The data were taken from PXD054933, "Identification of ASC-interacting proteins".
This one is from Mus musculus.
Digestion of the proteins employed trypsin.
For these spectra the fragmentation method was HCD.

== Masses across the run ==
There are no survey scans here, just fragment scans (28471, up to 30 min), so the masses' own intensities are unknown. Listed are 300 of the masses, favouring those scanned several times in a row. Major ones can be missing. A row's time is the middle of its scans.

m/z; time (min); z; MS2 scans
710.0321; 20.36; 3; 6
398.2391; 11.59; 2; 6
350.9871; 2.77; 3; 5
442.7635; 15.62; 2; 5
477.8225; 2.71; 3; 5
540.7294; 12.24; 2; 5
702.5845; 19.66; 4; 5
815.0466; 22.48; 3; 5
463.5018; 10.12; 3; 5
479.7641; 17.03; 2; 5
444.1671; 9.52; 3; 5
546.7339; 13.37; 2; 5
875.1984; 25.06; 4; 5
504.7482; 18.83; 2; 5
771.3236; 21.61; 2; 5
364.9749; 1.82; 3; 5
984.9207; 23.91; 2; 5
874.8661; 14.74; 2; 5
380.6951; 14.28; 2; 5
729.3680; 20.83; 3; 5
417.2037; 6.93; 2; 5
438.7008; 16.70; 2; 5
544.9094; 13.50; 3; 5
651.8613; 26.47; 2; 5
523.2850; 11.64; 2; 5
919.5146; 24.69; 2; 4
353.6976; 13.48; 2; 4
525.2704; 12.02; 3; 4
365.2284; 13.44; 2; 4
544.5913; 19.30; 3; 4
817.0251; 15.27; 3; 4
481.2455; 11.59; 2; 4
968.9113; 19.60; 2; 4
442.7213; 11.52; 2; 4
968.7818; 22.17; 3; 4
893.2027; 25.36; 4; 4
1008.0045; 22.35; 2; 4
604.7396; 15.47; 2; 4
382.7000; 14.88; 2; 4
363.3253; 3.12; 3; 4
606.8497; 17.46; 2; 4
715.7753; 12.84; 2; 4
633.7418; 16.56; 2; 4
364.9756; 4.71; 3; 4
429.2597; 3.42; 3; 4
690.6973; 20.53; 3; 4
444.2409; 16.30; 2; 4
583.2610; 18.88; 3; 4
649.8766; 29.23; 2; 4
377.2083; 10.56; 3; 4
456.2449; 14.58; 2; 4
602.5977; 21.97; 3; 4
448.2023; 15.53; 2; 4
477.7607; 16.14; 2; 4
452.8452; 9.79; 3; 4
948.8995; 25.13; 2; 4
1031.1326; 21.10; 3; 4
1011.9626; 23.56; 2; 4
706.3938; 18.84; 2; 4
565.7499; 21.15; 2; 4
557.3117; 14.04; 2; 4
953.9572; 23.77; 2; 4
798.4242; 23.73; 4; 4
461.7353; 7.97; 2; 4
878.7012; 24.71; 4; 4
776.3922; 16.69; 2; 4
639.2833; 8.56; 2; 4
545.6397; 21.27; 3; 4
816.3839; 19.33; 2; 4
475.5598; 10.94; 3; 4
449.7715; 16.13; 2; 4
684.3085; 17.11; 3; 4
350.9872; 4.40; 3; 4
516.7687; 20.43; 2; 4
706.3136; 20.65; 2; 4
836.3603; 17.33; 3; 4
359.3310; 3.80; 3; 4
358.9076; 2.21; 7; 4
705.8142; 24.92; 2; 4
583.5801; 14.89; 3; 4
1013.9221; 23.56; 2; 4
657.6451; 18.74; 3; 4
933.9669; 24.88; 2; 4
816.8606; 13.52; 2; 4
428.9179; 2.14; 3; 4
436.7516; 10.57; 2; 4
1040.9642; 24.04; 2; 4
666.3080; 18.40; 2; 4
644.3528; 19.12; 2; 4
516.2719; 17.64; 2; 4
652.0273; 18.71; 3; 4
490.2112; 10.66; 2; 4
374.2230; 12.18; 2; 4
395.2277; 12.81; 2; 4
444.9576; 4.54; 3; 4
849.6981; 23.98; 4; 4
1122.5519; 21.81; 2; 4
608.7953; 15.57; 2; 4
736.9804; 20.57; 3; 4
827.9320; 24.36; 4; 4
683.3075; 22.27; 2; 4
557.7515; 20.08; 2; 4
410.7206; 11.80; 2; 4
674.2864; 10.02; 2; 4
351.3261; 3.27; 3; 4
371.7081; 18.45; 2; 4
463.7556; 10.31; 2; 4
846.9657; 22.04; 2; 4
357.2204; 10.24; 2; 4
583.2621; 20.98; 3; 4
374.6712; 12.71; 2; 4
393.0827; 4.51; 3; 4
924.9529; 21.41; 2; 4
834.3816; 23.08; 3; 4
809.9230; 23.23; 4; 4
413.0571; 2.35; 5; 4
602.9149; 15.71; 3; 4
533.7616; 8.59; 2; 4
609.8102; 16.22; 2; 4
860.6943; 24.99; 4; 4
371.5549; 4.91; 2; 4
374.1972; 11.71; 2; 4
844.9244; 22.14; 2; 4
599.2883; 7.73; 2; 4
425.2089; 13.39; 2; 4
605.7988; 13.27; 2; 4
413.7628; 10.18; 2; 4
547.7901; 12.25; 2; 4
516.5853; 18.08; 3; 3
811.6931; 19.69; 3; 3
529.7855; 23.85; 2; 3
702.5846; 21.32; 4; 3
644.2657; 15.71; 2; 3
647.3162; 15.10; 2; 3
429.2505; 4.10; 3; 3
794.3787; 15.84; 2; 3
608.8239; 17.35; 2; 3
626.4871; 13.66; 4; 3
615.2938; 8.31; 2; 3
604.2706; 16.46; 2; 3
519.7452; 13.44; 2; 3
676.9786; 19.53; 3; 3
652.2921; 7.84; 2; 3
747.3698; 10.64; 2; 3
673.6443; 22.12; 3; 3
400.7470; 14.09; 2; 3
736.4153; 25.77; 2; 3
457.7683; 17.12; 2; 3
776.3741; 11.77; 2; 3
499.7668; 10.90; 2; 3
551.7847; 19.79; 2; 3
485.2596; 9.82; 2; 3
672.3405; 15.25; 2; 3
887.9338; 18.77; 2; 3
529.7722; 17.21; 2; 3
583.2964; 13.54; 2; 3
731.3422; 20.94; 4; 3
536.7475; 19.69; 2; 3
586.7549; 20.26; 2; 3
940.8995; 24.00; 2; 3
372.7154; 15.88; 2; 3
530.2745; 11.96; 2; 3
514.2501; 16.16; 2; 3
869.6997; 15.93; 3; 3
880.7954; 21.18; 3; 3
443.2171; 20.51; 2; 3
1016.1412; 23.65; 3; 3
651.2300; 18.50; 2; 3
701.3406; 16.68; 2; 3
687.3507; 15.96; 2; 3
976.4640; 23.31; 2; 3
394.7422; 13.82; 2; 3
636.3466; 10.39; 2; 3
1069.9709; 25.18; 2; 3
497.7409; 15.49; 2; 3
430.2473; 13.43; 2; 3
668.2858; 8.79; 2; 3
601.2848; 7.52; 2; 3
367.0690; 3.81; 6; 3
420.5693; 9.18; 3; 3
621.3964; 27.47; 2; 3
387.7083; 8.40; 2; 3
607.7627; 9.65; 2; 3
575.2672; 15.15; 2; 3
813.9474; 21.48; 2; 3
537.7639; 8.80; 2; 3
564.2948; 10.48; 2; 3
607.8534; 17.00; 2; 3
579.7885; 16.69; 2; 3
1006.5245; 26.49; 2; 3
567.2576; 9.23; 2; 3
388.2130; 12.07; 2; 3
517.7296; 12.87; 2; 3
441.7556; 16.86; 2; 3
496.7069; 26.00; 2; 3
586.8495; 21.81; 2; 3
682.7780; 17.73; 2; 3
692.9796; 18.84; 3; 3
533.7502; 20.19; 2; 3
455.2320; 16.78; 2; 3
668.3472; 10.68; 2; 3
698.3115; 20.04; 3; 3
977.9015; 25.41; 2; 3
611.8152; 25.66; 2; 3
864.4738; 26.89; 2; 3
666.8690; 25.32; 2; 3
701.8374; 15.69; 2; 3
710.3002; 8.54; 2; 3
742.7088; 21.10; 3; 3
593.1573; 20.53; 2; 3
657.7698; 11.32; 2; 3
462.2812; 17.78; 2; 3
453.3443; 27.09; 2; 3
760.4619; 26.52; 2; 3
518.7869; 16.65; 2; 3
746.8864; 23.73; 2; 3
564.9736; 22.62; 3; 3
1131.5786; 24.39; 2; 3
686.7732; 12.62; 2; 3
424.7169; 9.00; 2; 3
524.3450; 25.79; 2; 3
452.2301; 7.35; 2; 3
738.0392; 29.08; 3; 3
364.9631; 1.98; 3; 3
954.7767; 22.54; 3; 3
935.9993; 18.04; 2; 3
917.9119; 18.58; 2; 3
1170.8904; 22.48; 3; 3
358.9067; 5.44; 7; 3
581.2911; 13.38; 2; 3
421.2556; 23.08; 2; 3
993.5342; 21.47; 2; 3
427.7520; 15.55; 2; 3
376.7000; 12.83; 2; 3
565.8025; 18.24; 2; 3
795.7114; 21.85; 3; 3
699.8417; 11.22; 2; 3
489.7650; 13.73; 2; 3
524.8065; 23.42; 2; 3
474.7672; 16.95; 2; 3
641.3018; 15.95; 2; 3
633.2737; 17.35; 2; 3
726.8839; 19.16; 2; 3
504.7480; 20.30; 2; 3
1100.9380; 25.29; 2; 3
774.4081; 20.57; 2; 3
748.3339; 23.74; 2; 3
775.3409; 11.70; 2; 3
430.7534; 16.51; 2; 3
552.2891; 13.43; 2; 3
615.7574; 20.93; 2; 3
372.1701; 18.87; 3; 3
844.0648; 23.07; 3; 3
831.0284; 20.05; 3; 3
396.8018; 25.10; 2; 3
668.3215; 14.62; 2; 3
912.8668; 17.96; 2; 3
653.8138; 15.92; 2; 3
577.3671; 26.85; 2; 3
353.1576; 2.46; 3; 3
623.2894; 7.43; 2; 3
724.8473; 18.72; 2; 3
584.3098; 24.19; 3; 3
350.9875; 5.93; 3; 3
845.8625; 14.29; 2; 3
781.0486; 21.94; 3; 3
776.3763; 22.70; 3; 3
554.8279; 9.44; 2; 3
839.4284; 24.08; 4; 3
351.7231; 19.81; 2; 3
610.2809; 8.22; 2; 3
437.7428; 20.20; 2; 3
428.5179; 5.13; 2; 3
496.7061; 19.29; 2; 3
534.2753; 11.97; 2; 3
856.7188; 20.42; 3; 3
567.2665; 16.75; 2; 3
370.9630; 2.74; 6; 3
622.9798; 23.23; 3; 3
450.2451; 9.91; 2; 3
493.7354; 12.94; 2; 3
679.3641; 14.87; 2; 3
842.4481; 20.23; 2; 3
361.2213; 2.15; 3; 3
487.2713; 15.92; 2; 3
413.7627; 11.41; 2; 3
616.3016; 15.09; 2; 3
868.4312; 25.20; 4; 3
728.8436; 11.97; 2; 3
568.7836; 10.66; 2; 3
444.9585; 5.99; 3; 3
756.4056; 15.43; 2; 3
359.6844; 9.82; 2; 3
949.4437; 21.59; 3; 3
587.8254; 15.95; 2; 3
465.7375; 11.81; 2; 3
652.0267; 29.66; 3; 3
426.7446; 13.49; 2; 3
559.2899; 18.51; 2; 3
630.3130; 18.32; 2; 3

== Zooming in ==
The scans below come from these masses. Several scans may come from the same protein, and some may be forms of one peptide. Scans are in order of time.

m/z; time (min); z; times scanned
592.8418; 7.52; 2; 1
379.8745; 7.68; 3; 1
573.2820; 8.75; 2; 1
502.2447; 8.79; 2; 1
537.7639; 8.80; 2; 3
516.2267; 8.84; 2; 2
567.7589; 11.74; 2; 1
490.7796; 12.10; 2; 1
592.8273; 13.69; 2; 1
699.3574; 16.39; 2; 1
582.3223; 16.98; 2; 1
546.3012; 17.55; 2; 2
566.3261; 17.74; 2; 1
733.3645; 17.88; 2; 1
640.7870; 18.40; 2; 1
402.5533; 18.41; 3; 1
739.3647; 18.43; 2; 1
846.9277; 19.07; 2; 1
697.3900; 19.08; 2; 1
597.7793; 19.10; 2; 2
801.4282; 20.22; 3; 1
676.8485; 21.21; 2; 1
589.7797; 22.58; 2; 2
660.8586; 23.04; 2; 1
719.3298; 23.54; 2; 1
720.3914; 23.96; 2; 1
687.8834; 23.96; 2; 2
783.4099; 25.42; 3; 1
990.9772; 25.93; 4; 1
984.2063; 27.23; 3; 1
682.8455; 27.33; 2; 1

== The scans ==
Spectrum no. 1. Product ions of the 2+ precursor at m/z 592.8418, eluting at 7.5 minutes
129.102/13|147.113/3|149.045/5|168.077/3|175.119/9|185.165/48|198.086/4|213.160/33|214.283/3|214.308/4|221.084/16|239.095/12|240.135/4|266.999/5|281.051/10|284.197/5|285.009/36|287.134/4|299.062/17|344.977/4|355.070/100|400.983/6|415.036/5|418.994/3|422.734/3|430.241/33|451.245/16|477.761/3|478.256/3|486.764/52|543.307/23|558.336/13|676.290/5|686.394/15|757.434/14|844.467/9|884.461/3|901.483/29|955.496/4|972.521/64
What each peak is:
175.119: y1
185.165: a2
213.160: b2
284.197: b3
287.134: internal SAQ
422.734: y8^2
430.241: y4
451.245: y9^2
477.761: y10-H2O^2
478.256: y10-NH3^2
486.764: y10^2
543.307: y11^2
558.336: y5
686.394: y6
757.434: y7
844.467: y8
884.461: y9-NH3
901.483: y9
955.496: y10-NH3
972.521: y10
Hits:
- VLAGSAQKPASR: 99%

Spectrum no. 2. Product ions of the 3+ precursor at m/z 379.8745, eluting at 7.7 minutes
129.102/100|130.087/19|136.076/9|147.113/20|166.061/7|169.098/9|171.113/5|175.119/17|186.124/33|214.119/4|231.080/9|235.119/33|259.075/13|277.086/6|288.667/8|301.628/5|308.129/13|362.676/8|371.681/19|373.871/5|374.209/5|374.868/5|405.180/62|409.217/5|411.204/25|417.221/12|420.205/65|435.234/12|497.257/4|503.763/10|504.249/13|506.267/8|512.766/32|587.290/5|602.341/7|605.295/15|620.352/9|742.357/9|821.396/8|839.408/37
What each peak is:
129.102: y1-H2O
130.087: y1-NH3
147.113: y1
171.113: b2
186.124: internal GK
231.080: internal PC[+58.0055]-CO
235.119: internal PH
259.075: internal PC[+58.0055]
308.129: y2
362.676: y6-H2O^2
371.681: y6^2
373.871: p-H2O^3
374.209: p-H2O^3+i
405.180: y3
411.204: y7-H2O^2
420.205: y7^2
435.234: internal PHTV
503.763: y9-H2O^2
504.249: y4
512.766: y9^2
587.290: y5-H2O
605.295: y5
742.357: y6
821.396: y7-H2O
839.408: y7
Hits:
- IGKPHTVPC[+58.0055]K: 90%

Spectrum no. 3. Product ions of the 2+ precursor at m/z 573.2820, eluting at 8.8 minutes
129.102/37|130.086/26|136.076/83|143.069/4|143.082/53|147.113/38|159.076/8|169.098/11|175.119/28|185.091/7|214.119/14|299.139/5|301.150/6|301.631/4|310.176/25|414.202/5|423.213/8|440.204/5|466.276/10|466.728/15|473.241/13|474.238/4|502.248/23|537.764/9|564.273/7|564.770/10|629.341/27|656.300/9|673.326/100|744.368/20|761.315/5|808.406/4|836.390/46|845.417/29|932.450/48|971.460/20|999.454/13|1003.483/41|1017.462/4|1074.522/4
What each peak is:
136.076: imm(Y)
143.082: b2
159.076: internal AS
175.119: y1
214.119: b3
301.150: b4
414.202: y6-H2O^2
423.213: y6^2
466.276: y3
466.728: y7^2
502.248: y8^2
537.764: y9^2
564.273: p-H2O^2
564.770: p-NH3^2
629.341: y4
744.368: y5
845.417: y6
932.450: y7
1003.483: y8
1074.522: y9
Hits:
- AAASTDYYKR: 99%

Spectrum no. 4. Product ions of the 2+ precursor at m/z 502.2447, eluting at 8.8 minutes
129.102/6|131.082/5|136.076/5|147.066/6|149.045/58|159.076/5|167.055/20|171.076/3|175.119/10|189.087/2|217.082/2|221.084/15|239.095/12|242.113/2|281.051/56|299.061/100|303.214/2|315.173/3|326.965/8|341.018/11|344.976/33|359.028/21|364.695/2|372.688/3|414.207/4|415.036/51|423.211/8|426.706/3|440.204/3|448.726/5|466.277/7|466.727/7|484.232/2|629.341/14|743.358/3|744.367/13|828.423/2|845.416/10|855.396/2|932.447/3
Compared with scan 3, the neutral mass is about 142.07 Da lighter. The peaks in common include scan 3's y1, y3, y4, y5, y6, y6^2, y7 and y7^2. Shifted by that mass: that scan's b4 to 159.076 (b2 here).
What each peak is:
131.082: a2
136.076: imm(Y)
159.076: b2
175.119: y1
242.113: b3-H2O
303.214: y2
315.173: y4^2
372.688: y5^2
414.207: y6-H2O^2
423.211: y6^2
466.277: y3
466.727: y7^2
629.341: y4
744.367: y5
845.416: y6
932.447: y7
Hits:
- ASTDYYKR: 99%

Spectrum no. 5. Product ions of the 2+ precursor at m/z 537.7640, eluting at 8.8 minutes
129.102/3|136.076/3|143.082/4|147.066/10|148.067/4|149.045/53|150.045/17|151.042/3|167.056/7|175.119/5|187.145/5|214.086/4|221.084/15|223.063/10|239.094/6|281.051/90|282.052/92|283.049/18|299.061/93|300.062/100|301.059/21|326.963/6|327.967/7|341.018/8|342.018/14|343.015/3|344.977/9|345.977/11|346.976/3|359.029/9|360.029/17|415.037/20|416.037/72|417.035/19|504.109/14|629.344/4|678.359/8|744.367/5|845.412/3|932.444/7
Compared with scan 3, the neutral mass is about 71.04 Da lighter. The peaks in common include scan 3's b2, y1, y4, y5, y6 and y7.
What each peak is:
136.076: imm(Y)
143.082: b2
175.119: y1
629.344: y4
744.367: y5
845.412: y6
932.444: y7
Hits:
- AASTDYYKR: 85%
- other: 15%

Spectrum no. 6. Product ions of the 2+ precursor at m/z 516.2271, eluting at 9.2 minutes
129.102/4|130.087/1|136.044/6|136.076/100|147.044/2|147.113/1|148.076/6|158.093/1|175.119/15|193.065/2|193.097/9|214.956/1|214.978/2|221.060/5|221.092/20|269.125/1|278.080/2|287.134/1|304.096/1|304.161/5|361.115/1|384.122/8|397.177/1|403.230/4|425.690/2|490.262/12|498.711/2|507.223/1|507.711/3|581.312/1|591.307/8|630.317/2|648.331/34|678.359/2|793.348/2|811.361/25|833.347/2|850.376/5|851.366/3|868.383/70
What each peak is:
136.076: imm(Y)
158.093: y1-NH3
175.119: y1
193.065: internal GM[Dioxidation]-CO
193.097: a2
221.060: internal GM[Dioxidation]
221.092: b2
278.080: internal GM[Dioxidation]G
287.134: y2-NH3
304.161: y2
384.122: b3
397.177: y7-H2O^2
403.230: y3
425.690: y8-H2O^2
490.262: y4
507.223: p-H2O^2
507.711: p-NH3^2
591.307: y5
630.317: y6-H2O
648.331: y6
793.348: y7-H2O
811.361: y7
850.376: y8-H2O
868.383: y8
Hits:
- YGM[Dioxidation]GTSVER: 90%

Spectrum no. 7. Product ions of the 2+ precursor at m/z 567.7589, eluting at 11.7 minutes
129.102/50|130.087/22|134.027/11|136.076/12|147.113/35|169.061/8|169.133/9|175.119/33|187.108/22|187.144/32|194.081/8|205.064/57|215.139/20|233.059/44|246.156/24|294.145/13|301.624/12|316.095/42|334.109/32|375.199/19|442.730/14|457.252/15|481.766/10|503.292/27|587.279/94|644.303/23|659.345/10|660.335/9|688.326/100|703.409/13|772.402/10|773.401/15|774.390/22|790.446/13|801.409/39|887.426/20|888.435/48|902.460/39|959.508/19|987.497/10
What each peak is:
134.027: a1
175.119: y1
187.144: internal TI-CO
205.064: a2
215.139: internal TI
233.059: b2
246.156: y2
294.145: y5^2
316.095: b3-H2O
334.109: b3
375.199: y3
442.730: y8-H2O^2
587.279: y5
688.326: y6
801.409: y7
902.460: y8
Hits:
- C[+58.0055]ATITPDEAR: 90%

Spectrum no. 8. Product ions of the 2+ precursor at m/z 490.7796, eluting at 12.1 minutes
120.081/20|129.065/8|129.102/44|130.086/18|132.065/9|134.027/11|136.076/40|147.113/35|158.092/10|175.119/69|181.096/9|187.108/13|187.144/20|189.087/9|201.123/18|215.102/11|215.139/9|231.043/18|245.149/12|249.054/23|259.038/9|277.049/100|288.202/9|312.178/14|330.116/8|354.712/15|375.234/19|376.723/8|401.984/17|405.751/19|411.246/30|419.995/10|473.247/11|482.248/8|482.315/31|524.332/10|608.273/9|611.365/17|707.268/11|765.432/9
What each peak is:
129.102: y1-H2O
130.086: y1-NH3
147.113: y1
201.123: a2
376.723: y6^2
608.273: b5
Hits:
- DLHNQIIK: 90%

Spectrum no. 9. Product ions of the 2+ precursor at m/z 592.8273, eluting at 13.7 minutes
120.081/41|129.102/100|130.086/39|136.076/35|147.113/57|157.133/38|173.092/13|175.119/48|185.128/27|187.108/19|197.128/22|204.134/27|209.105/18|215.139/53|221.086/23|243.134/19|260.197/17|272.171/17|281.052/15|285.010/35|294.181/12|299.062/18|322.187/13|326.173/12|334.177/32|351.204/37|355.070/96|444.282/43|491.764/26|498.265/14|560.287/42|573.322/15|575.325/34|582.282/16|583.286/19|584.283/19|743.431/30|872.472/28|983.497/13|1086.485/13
What each peak is:
129.102: y1-H2O
130.086: y1-NH3
147.113: y1
157.133: a2
185.128: b2
444.282: y4
491.764: y9-H2O^2
573.322: y5
743.431: y7
872.472: y8
983.497: y9-NH3
Hits:
- LAQEGLEPTVK: 99%

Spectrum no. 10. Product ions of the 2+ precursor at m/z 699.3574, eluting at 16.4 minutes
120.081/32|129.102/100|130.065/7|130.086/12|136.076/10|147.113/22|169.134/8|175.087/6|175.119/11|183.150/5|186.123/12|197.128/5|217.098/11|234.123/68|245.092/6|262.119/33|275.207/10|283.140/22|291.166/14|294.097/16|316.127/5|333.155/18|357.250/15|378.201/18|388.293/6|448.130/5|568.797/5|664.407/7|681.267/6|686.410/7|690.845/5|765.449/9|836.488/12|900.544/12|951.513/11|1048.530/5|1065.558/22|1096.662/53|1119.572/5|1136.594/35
What each peak is:
120.081: imm(F)
129.102: y1-H2O
130.086: y1-NH3
147.113: y1
234.123: a2
245.092: b2-NH3
262.119: b2
275.207: y2
316.127: b3-NH3
333.155: b3
388.293: y3
568.797: y10^2
664.407: y5
690.845: p-NH3^2
765.449: y6
836.488: y7
951.513: y8
1048.530: y9-NH3
1065.558: y9
1119.572: y10-NH3
1136.594: y10
Hits:
- NFANDATFEIKK: 99%
Probable second peptide in the scan: DGKPVTITVEPIK (2+), giving y3 357.250, y6 686.410, y8 900.544, y10 1096.662

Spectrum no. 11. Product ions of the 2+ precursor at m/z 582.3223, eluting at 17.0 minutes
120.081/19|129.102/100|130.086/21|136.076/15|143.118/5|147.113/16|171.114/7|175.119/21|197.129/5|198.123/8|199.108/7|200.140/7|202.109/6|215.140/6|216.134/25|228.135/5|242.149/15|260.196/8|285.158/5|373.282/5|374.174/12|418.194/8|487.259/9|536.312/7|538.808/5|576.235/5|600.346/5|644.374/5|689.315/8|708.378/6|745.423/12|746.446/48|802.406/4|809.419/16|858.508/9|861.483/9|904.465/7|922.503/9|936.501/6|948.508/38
What each peak is:
129.102: y1-H2O
130.086: y1-NH3
147.113: y1
198.123: b2-H2O
199.108: b2-NH3
216.134: b2
260.196: y2
285.158: b3-H2O
373.282: y3
374.174: internal PIM[Dioxidation]
418.194: b4
487.259: internal PIM[Dioxidation]L
536.312: y4
538.808: y9^2
600.346: internal PIM[Dioxidation]LL
746.446: y6
861.483: y7
948.508: y8
Hits:
- SKSDPIM[Dioxidation]LLK: 90%

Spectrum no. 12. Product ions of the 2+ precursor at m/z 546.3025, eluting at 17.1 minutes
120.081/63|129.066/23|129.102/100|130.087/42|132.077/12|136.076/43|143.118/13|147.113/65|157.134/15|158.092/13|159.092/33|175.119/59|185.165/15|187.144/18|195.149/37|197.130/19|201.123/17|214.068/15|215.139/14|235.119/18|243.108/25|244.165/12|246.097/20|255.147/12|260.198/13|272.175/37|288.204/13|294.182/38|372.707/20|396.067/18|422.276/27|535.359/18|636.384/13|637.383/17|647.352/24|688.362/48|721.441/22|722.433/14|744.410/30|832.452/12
What each peak is:
120.081: imm(F)
129.066: b2
129.102: y1-H2O
130.087: y1-NH3
147.113: y1
159.092: imm(W)
243.108: b3
294.182: y2
422.276: y3
535.359: y4
721.441: y5
Hits:
- GANQWIKFK: 99%

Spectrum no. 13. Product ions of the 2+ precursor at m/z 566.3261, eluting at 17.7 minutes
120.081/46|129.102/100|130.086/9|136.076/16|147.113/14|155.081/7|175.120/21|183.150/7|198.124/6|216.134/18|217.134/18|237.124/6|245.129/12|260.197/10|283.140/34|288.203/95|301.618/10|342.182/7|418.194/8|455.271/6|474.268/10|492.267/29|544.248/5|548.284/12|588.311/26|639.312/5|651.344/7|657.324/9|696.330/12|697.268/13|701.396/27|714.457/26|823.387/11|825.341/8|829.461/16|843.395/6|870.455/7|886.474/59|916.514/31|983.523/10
Against scan 11, this peptide measures about 31.99 Da lighter. Shared peaks include that scan's b2, b4, y1 and y2. Shifted by that mass: scan 11's y6 to 714.457, y8 to 916.514.
What each peak is:
129.102: y1-H2O
130.086: y1-NH3
147.113: y1
198.124: b2-H2O
216.134: b2
260.197: y2
418.194: b4
714.457: y6
916.514: y8
Hits:
- SKSDPIMLLK: 90%
Probable second peptide in the scan: FPGQLNADLR (2+), giving y1 175.120, b2 245.129, y2 288.203, y4 474.268, y5 588.311, y6 701.396, b8 843.395, y8 886.474, y9 983.523

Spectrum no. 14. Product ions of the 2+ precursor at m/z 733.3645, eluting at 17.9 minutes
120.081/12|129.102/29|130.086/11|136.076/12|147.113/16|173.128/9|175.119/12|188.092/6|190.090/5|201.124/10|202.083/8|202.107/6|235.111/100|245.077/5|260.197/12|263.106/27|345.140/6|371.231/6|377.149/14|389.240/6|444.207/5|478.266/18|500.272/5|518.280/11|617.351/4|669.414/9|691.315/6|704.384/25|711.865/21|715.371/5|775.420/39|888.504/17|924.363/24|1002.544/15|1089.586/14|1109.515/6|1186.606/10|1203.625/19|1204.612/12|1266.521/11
What each peak is:
129.102: y1-H2O
130.086: y1-NH3
147.113: y1
202.083: internal NS
235.111: a2
260.197: y2
263.106: b2
371.231: y3-H2O
377.149: b3
389.240: y3
500.272: y4-H2O
518.280: y4
617.351: y5
691.315: b6
704.384: y6
775.420: y7
888.504: y8
1002.544: y9
1089.586: y10
1186.606: y11-NH3
1203.625: y11
Hits:
- M[Dioxidation]VNSNLASVEELK: 85%
- other: 15%

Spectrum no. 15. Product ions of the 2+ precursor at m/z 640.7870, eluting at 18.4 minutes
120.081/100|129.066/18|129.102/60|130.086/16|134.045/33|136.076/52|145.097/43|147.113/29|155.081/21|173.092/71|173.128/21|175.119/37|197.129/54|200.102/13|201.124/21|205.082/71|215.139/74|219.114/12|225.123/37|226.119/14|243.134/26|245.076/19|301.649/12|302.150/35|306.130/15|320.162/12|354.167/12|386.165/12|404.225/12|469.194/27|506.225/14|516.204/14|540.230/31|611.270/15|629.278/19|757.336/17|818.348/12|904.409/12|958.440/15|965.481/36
What each peak is:
120.081: imm(F)
134.045: y1
145.097: internal AT-CO
155.081: internal AT-H2O
173.092: internal AT
200.102: internal AQ
205.082: y2
215.139: a2
219.114: internal FA
225.123: b2-H2O
243.134: b2
245.076: internal ED
302.150: internal FAT-H2O
306.130: y3
320.162: internal FAT
354.167: b3-H2O
386.165: internal DAAQ
469.194: b4-H2O
506.225: y5-H2O
540.230: b5-H2O
611.270: b6-H2O
629.278: b6
757.336: b7
904.409: b8
Hits:
- EIEDAAQFATAD: 99%

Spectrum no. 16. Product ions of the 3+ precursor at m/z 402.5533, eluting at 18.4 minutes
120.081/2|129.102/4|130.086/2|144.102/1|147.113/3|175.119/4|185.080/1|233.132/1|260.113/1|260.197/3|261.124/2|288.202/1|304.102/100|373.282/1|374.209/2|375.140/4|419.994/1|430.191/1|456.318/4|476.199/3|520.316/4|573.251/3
What each peak is:
129.102: y1-H2O
130.086: y1-NH3
147.113: y1
260.197: y2
373.282: y3
456.318: y4-CH4SO
476.199: b4
520.316: y4
573.251: b5
Hits:
- SK[Carboxymethyl]SDPIM[Oxidation]LLK: 35%
- other: 65%

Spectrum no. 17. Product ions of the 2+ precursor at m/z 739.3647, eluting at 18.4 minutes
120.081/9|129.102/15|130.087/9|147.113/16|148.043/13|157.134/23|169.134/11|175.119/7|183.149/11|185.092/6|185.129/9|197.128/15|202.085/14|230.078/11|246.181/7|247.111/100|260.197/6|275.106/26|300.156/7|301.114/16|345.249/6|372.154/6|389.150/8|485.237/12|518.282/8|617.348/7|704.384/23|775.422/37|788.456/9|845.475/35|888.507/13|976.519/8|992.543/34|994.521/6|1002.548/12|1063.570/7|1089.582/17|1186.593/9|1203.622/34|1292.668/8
Against scan 14, this peptide measures about 12.00 Da heavier. Shared peaks include that scan's y4, y5, y6, y7, y8, y9, y10 and y11. Moved by the same mass: that scan's b2 to 275.106, b3 to 389.150.
What each peak is:
129.102: y1-H2O
130.087: y1-NH3
147.113: y1
148.043: a1
157.134: internal LA-CO
185.129: internal LA
247.111: a2
260.197: y2
275.106: b2
389.150: b3
518.282: y4
617.348: y5
704.384: y6
775.422: y7
888.507: y8
1002.548: y9
1089.582: y10
1186.593: y11-NH3
1203.622: y11
Hits:
- [Formyl]-M[Oxidation]VNSNLASVEELK: 75%
- other: 25%

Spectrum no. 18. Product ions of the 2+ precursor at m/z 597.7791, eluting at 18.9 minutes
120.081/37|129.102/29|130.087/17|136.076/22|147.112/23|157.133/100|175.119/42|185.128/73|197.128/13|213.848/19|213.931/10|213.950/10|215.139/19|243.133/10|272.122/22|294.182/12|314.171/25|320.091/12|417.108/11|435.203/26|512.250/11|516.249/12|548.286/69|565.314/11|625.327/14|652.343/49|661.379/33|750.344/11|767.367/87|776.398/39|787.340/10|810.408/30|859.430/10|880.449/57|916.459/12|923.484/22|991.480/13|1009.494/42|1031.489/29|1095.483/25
What each peak is:
175.119: y1
272.122: b3
320.091: internal DGM[+15.9949]
435.203: y3
548.286: y4
661.379: y5
776.398: y6
859.430: y7-CH4SO
916.459: y8-CH4SO
1031.489: y9-CH4SO
1095.483: y9
Hits:
- VDGM[+15.9949]DILC[+58.0055]VR: 90%

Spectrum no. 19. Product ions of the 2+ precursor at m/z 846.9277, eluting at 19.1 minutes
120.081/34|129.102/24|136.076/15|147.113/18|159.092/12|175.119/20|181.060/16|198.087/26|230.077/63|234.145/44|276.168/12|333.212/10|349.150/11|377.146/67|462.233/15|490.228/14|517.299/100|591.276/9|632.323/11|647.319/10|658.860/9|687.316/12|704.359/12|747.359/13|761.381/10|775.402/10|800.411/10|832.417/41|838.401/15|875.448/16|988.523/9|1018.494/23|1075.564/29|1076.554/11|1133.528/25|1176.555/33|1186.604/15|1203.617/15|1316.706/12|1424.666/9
What each peak is: no assignments
Hits: no confident match

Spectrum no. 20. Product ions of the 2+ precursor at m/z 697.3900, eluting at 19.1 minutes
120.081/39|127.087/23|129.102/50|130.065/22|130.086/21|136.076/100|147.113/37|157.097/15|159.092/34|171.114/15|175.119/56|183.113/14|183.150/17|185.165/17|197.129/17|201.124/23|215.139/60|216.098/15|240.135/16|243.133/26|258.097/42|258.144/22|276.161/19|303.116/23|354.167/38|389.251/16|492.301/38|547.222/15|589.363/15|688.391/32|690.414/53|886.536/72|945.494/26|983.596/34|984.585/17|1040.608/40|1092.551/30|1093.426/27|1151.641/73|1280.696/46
What each peak is:
175.119: y1
183.113: internal VT-H2O
197.129: internal PV
201.124: internal VT
215.139: a2
243.133: b2
354.167: b3
389.251: y3
492.301: y9^2
589.363: y5
688.391: p-H2O^2
690.414: y6
886.536: y8
983.596: y9
1040.608: y10
1151.641: y11
1280.696: y12
Hits:
- LEE[Dehydrated]GPPVTTVLTR: 90%

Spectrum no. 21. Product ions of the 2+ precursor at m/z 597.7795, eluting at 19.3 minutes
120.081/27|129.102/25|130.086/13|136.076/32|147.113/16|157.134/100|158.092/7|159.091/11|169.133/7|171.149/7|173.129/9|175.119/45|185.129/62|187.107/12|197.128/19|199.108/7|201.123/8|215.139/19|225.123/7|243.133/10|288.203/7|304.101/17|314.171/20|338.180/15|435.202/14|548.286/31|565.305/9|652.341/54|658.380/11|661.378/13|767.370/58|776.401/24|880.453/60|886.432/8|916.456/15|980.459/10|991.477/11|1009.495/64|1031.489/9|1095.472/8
The same precursor as scan 18 and at about the same time. Recurring here: that scan's y1, y3, y4, y5, y6 and y9.
What each peak is:
158.092: y1-NH3
175.119: y1
187.107: a2
435.202: y3
548.286: y4
661.378: y5
776.401: y6
916.456: y8-CH4SO
980.459: y8
1031.489: y9-CH4SO
1095.472: y9
Hits:
- VDGM[+15.9949]DILC[+58.0055]VR: 90%

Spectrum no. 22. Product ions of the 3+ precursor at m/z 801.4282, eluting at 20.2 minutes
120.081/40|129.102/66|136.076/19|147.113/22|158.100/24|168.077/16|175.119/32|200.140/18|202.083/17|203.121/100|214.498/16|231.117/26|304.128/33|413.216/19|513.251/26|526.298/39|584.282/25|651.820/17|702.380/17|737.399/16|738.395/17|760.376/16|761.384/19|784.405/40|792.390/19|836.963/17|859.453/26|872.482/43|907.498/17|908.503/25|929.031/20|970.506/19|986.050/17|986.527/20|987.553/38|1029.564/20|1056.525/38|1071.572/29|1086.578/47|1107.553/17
What each peak is:
129.102: y1-H2O
147.113: y1
203.121: a2
231.117: b2
836.963: y14^2
872.482: y15^2
929.031: y16^2
986.050: y17^2
987.553: y8
1029.564: y18^2
1086.578: y19^2
Hits:
- MVNSNLASVEELKEIDVEVRK: 90%

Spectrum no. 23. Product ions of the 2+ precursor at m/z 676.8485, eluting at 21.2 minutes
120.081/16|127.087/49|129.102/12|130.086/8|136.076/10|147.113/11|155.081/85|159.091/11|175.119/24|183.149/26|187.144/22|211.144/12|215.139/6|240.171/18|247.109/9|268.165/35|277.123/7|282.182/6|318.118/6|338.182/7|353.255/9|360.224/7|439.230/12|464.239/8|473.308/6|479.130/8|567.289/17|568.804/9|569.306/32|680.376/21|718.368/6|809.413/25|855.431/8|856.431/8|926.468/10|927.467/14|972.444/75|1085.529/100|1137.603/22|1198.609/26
What each peak is:
127.087: a2
136.076: imm(Y)
155.081: b2
175.119: y1
183.149: internal PI-CO
211.144: internal PI
240.171: a3
268.165: b3
277.123: internal LM[Dioxidation]
338.182: y2
439.230: y3
567.289: y4
680.376: y5
809.413: y6
972.444: y7
1085.529: y8
1198.609: y9
Hits:
- GPILM[Dioxidation]ELQTYR: 90%

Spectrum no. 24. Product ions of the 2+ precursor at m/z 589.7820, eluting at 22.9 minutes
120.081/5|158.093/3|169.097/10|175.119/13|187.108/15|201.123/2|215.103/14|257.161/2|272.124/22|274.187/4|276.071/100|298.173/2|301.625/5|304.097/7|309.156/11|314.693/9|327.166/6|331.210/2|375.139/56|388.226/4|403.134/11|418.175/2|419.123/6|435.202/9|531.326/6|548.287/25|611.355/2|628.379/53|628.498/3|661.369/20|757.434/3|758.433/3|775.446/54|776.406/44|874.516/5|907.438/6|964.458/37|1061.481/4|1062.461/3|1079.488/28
Compared with scan 18, this peptide measures about 15.99 Da lighter. The peaks in common include scan 18's b3, y1, y3, y4 and y5. Moved by the same mass: scan 18's y9 to 1079.488.
What each peak is:
158.093: y1-NH3
175.119: y1
187.108: a2
215.103: b2
257.161: y2-NH3
272.124: b3
274.187: y2
304.097: internal DGM
418.175: y3-NH3
419.123: internal DGMD
435.202: y3
548.287: y4
661.369: y5
907.438: y7
964.458: y8
1061.481: y9-H2O
1062.461: y9-NH3
1079.488: y9
Hits:
- VDGMDILC[+58.0055]VR: 90%

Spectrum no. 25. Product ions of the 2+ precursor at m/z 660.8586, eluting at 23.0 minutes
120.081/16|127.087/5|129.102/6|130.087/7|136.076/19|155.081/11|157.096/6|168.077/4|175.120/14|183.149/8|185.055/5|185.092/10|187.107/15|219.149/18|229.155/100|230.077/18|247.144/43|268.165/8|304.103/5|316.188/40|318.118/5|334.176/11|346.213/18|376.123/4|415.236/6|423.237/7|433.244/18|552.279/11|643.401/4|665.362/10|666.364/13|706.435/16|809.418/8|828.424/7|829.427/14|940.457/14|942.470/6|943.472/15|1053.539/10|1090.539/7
Against scan 23, this peptide measures about 31.98 Da lighter. Recurring here: that scan's b2, b3, y1 and y6. Moved by the same mass: that scan's y7 to 940.457, y8 to 1053.539.
What each peak is:
127.087: a2
136.076: imm(Y)
155.081: b2
175.120: y1
268.165: b3
809.418: y6
940.457: y7
1053.539: y8
Hits:
- GPILMELQTYR: 90%

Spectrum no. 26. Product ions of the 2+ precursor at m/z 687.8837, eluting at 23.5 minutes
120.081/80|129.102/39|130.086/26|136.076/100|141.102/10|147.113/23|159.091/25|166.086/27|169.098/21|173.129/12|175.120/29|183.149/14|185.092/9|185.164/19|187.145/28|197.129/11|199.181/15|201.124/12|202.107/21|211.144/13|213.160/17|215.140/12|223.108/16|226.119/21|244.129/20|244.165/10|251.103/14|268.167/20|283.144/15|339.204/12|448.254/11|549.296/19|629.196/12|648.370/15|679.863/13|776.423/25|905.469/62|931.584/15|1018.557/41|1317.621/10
What each peak is:
175.120: y1
226.119: b3-H2O
244.129: b3
339.204: b4-H2O
448.254: y4
549.296: y5
648.370: y6
776.423: y7
905.469: y8
1018.557: y9
Hits:
- AATLLEQVTSSVR: 99%

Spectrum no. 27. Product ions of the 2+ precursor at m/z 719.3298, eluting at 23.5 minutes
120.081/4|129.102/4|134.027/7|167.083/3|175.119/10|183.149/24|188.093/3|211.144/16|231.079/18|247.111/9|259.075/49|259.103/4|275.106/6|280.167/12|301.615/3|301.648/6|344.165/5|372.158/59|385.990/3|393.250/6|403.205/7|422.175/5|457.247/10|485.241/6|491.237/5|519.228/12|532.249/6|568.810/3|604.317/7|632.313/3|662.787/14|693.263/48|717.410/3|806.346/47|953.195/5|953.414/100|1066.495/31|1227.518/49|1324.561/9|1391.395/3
What each peak is:
120.081: imm(F)
175.119: y1
183.149: a2
211.144: b2
231.079: internal PC[+58.0055]-CO
247.111: internal C[+58.0055]I-CO
259.075: internal PC[+58.0055]
275.106: internal C[+58.0055]I
344.165: a3
372.158: b3
403.205: y3
422.175: internal C[+58.0055]IF
457.247: a4
485.241: b4
519.228: internal PC[+58.0055]IF
532.249: y4
604.317: a5
632.313: b5
662.787: y10^2
693.263: y5
806.346: y6
953.414: y7
1066.495: y8
1227.518: y9
1324.561: y10
Hits:
- LPC[+58.0055]IFIC[+58.0055]ENNR: 90%

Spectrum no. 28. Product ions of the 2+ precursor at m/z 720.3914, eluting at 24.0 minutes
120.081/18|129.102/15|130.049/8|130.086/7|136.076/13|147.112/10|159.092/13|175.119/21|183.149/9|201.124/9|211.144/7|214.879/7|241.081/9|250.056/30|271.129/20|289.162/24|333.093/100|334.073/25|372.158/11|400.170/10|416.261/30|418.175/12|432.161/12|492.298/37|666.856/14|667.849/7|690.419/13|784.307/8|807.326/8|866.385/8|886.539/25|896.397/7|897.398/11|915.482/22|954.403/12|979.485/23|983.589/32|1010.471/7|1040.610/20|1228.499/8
Against scan 20, this peptide measures about 46.00 Da heavier. Recurring here: scan 20's y1, y6, y8, y9, y9^2 and y10. Shifted by that mass: scan 20's b3 to 400.170.
What each peak is:
175.119: y1
271.129: b2
400.170: b3
492.298: y9^2
690.419: y6
886.539: y8
983.589: y9
1040.610: y10
Hits:
- [Formyl]-LEEGPPVTTVLTR: 85%
- other: 15%

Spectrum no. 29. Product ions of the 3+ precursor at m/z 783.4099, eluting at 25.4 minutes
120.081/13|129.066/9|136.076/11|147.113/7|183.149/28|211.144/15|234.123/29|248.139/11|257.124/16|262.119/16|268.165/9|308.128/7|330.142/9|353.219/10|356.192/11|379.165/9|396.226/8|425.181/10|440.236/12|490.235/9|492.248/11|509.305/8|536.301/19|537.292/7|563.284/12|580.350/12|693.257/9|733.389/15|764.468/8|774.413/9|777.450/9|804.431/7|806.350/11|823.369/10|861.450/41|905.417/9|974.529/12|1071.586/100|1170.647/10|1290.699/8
What each peak is:
120.081: imm(F)
129.066: internal GA
136.076: imm(Y)
147.113: y1
183.149: internal PL-CO
211.144: internal PL
234.123: a2
257.124: internal GAQ
262.119: b2
268.165: internal PLG
308.128: y2
356.192: internal VGAQ
379.165: y3
396.226: internal AQVP
425.181: b3
492.248: y4
509.305: internal PLGAGI
536.301: y11^2
563.284: y5
693.257: b7-NH3
733.389: y7
804.431: y8
806.350: b8-NH3
823.369: b8
861.450: y9
905.417: b9-NH3
974.529: y10
1071.586: y11
1170.647: y12
Hits:
- NFYGGNGIVGAQVPLGAGIALAC[+58.0055]K: 90%

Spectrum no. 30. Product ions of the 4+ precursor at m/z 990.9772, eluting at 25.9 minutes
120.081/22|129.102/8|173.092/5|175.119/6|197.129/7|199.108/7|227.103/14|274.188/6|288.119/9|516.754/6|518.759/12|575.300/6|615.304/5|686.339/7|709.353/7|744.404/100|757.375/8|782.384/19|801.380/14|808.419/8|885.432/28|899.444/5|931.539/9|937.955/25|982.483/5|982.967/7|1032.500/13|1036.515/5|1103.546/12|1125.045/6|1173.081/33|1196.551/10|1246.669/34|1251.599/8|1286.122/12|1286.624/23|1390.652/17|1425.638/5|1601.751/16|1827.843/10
What each peak is:
120.081: imm(F)
173.092: internal AT
175.119: y1
199.108: internal PE-CO
227.103: internal PE
274.188: y2
288.119: internal TAD
516.754: b9^2
615.304: b5
686.339: b6
744.404: y6
757.375: b7
782.384: y20^3
885.432: b8
1032.500: b9
1103.546: b10
1173.081: y20^2
1196.551: y10
1286.122: y22^2
1286.624: y22^2+i
1390.652: b13
Hits:
- KEIEDAAQFATADPEPPLEELGYHIYSSDPPFEVR: 90%

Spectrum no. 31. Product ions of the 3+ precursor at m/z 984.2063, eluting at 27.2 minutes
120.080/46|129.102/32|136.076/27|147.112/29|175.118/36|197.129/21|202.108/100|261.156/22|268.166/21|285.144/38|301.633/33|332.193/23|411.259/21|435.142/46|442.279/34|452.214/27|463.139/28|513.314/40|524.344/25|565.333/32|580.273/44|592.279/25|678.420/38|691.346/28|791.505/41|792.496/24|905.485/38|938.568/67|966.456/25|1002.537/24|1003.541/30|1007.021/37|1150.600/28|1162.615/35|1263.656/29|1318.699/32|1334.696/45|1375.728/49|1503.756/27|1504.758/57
What each peak is:
120.080: imm(F)
129.102: y1-H2O
147.112: y1
197.129: b2
261.156: y2
268.166: b3
332.193: y3
411.259: internal PTVL
452.214: internal PPAAD
524.344: internal PTVLI
565.333: b6
580.273: internal PPAADQ
592.279: y5
678.420: b7
691.346: y6
791.505: b8
905.485: y8
938.568: b9
1007.021: y20^2
1162.615: y11
1263.656: y12
1334.696: y13
Hits:
- PVAPTVLIFPPAADQVATGTVTIVC[+58.0055]VANK: 90%

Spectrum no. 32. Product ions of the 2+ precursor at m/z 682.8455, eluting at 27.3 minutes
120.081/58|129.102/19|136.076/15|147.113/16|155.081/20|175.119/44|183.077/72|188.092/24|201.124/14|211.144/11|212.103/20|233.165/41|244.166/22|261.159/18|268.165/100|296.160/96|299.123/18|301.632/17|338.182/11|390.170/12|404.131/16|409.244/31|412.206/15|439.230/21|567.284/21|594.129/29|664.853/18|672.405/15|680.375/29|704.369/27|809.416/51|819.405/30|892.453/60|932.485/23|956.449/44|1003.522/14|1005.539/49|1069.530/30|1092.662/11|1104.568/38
Against scan 23, the neutral mass is about 11.99 Da heavier. The peaks in common include scan 23's y1, y2, y3, y4, y5 and y6.
What each peak is:
136.076: imm(Y)
155.081: a2
175.119: y1
183.077: b2
211.144: internal PI
268.165: a3
296.160: b3
338.182: y2
390.170: internal LM[Oxidation]E
409.244: b4
439.230: y3
567.284: y4
680.375: y5
809.416: y6
892.453: y7-CH4SO
956.449: y7
1005.539: y8-CH4SO
1069.530: y8
Hits:
- [Formyl]-GPILM[Oxidation]ELQTYR: 85%
- other: 15%

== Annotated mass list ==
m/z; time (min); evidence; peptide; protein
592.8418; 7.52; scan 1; VLAGSAQKPASR; Pdha1
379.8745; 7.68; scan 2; IGKPHTVPC[+58.0055]K; Rps2
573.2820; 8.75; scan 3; AAASTDYYKR; Pdha1
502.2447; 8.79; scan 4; ASTDYYKR; Pdha1
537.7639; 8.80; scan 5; AASTDYYKR; Pdha1
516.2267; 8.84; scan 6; YGM[Dioxidation]GTSVER; Pdha1
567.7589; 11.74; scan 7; C[+58.0055]ATITPDEAR; -
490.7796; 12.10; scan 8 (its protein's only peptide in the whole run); DLHNQIIK; Myo9b (rests on one peptide)
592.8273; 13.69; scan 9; LAQEGLEPTVK; Syne3
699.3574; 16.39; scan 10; NFANDATFEIKK; Pdha1
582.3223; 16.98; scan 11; SKSDPIM[Dioxidation]LLK; Pdha1
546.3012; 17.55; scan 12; GANQWIKFK; Pdha1
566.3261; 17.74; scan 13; SKSDPIMLLK; Pdha1
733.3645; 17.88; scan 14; M[Dioxidation]VNSNLASVEELK; Pdha1
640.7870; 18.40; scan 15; EIEDAAQFATAD; Pdha1
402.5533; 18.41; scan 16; SK[Carboxymethyl]SDPIM[Oxidation]LLK (only a guess); Pdha1, if the peptide is right
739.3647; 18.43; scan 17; [Formyl]-M[Oxidation]VNSNLASVEELK (uncertain); Pdha1, if the peptide is right
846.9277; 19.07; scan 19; no label; -
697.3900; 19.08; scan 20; LEE[Dehydrated]GPPVTTVLTR; Pdha1
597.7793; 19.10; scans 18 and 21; VDGM[+15.9949]DILC[+58.0055]VR; Pdha1
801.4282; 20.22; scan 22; MVNSNLASVEELKEIDVEVRK; Pdha1
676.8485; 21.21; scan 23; GPILM[Dioxidation]ELQTYR; Pdha1
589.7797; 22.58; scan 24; VDGMDILC[+58.0055]VR; Pdha1
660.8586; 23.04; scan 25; GPILMELQTYR; Pdha1
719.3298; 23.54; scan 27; LPC[+58.0055]IFIC[+58.0055]ENNR; Pdha1
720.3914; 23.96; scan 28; [Formyl]-LEEGPPVTTVLTR; Pdha1
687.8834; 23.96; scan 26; AATLLEQVTSSVR; Syne3
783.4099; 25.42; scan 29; NFYGGNGIVGAQVPLGAGIALAC[+58.0055]K; Pdha1
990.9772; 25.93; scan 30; KEIEDAAQFATADPEPPLEELGYHIYSSDPPFEVR; Pdha1
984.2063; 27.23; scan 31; PVAPTVLIFPPAADQVATGTVTIVC[+58.0055]VANK; -
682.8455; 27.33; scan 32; [Formyl]-GPILM[Oxidation]ELQTYR; Pdha1

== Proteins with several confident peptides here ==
- Scans 1, 3, 4, 5, 6, 10, 11, 12, 13, 14, 15, 18, 20, 21, 22, 23, 24, 25, 27, 28, 29, 30 and 32: 17 peptides of Pyruvate dehydrogenase E1 component subunit alpha, somatic form, mitochondrial (Pdha1, P35486). These scans cover residues 11-22, 29-40, 46-58, 159-182, 216-245, 254-263, 278-288, 312-321 and 324-387 of its 390 residues. Scans 16 and 17 may belong here too.
- Scans 9 and 26: 2 peptides of Nesprin-3 (Syne3, Q4FZC9). These scans cover residues 354-364 and 514-526 of its 975 residues.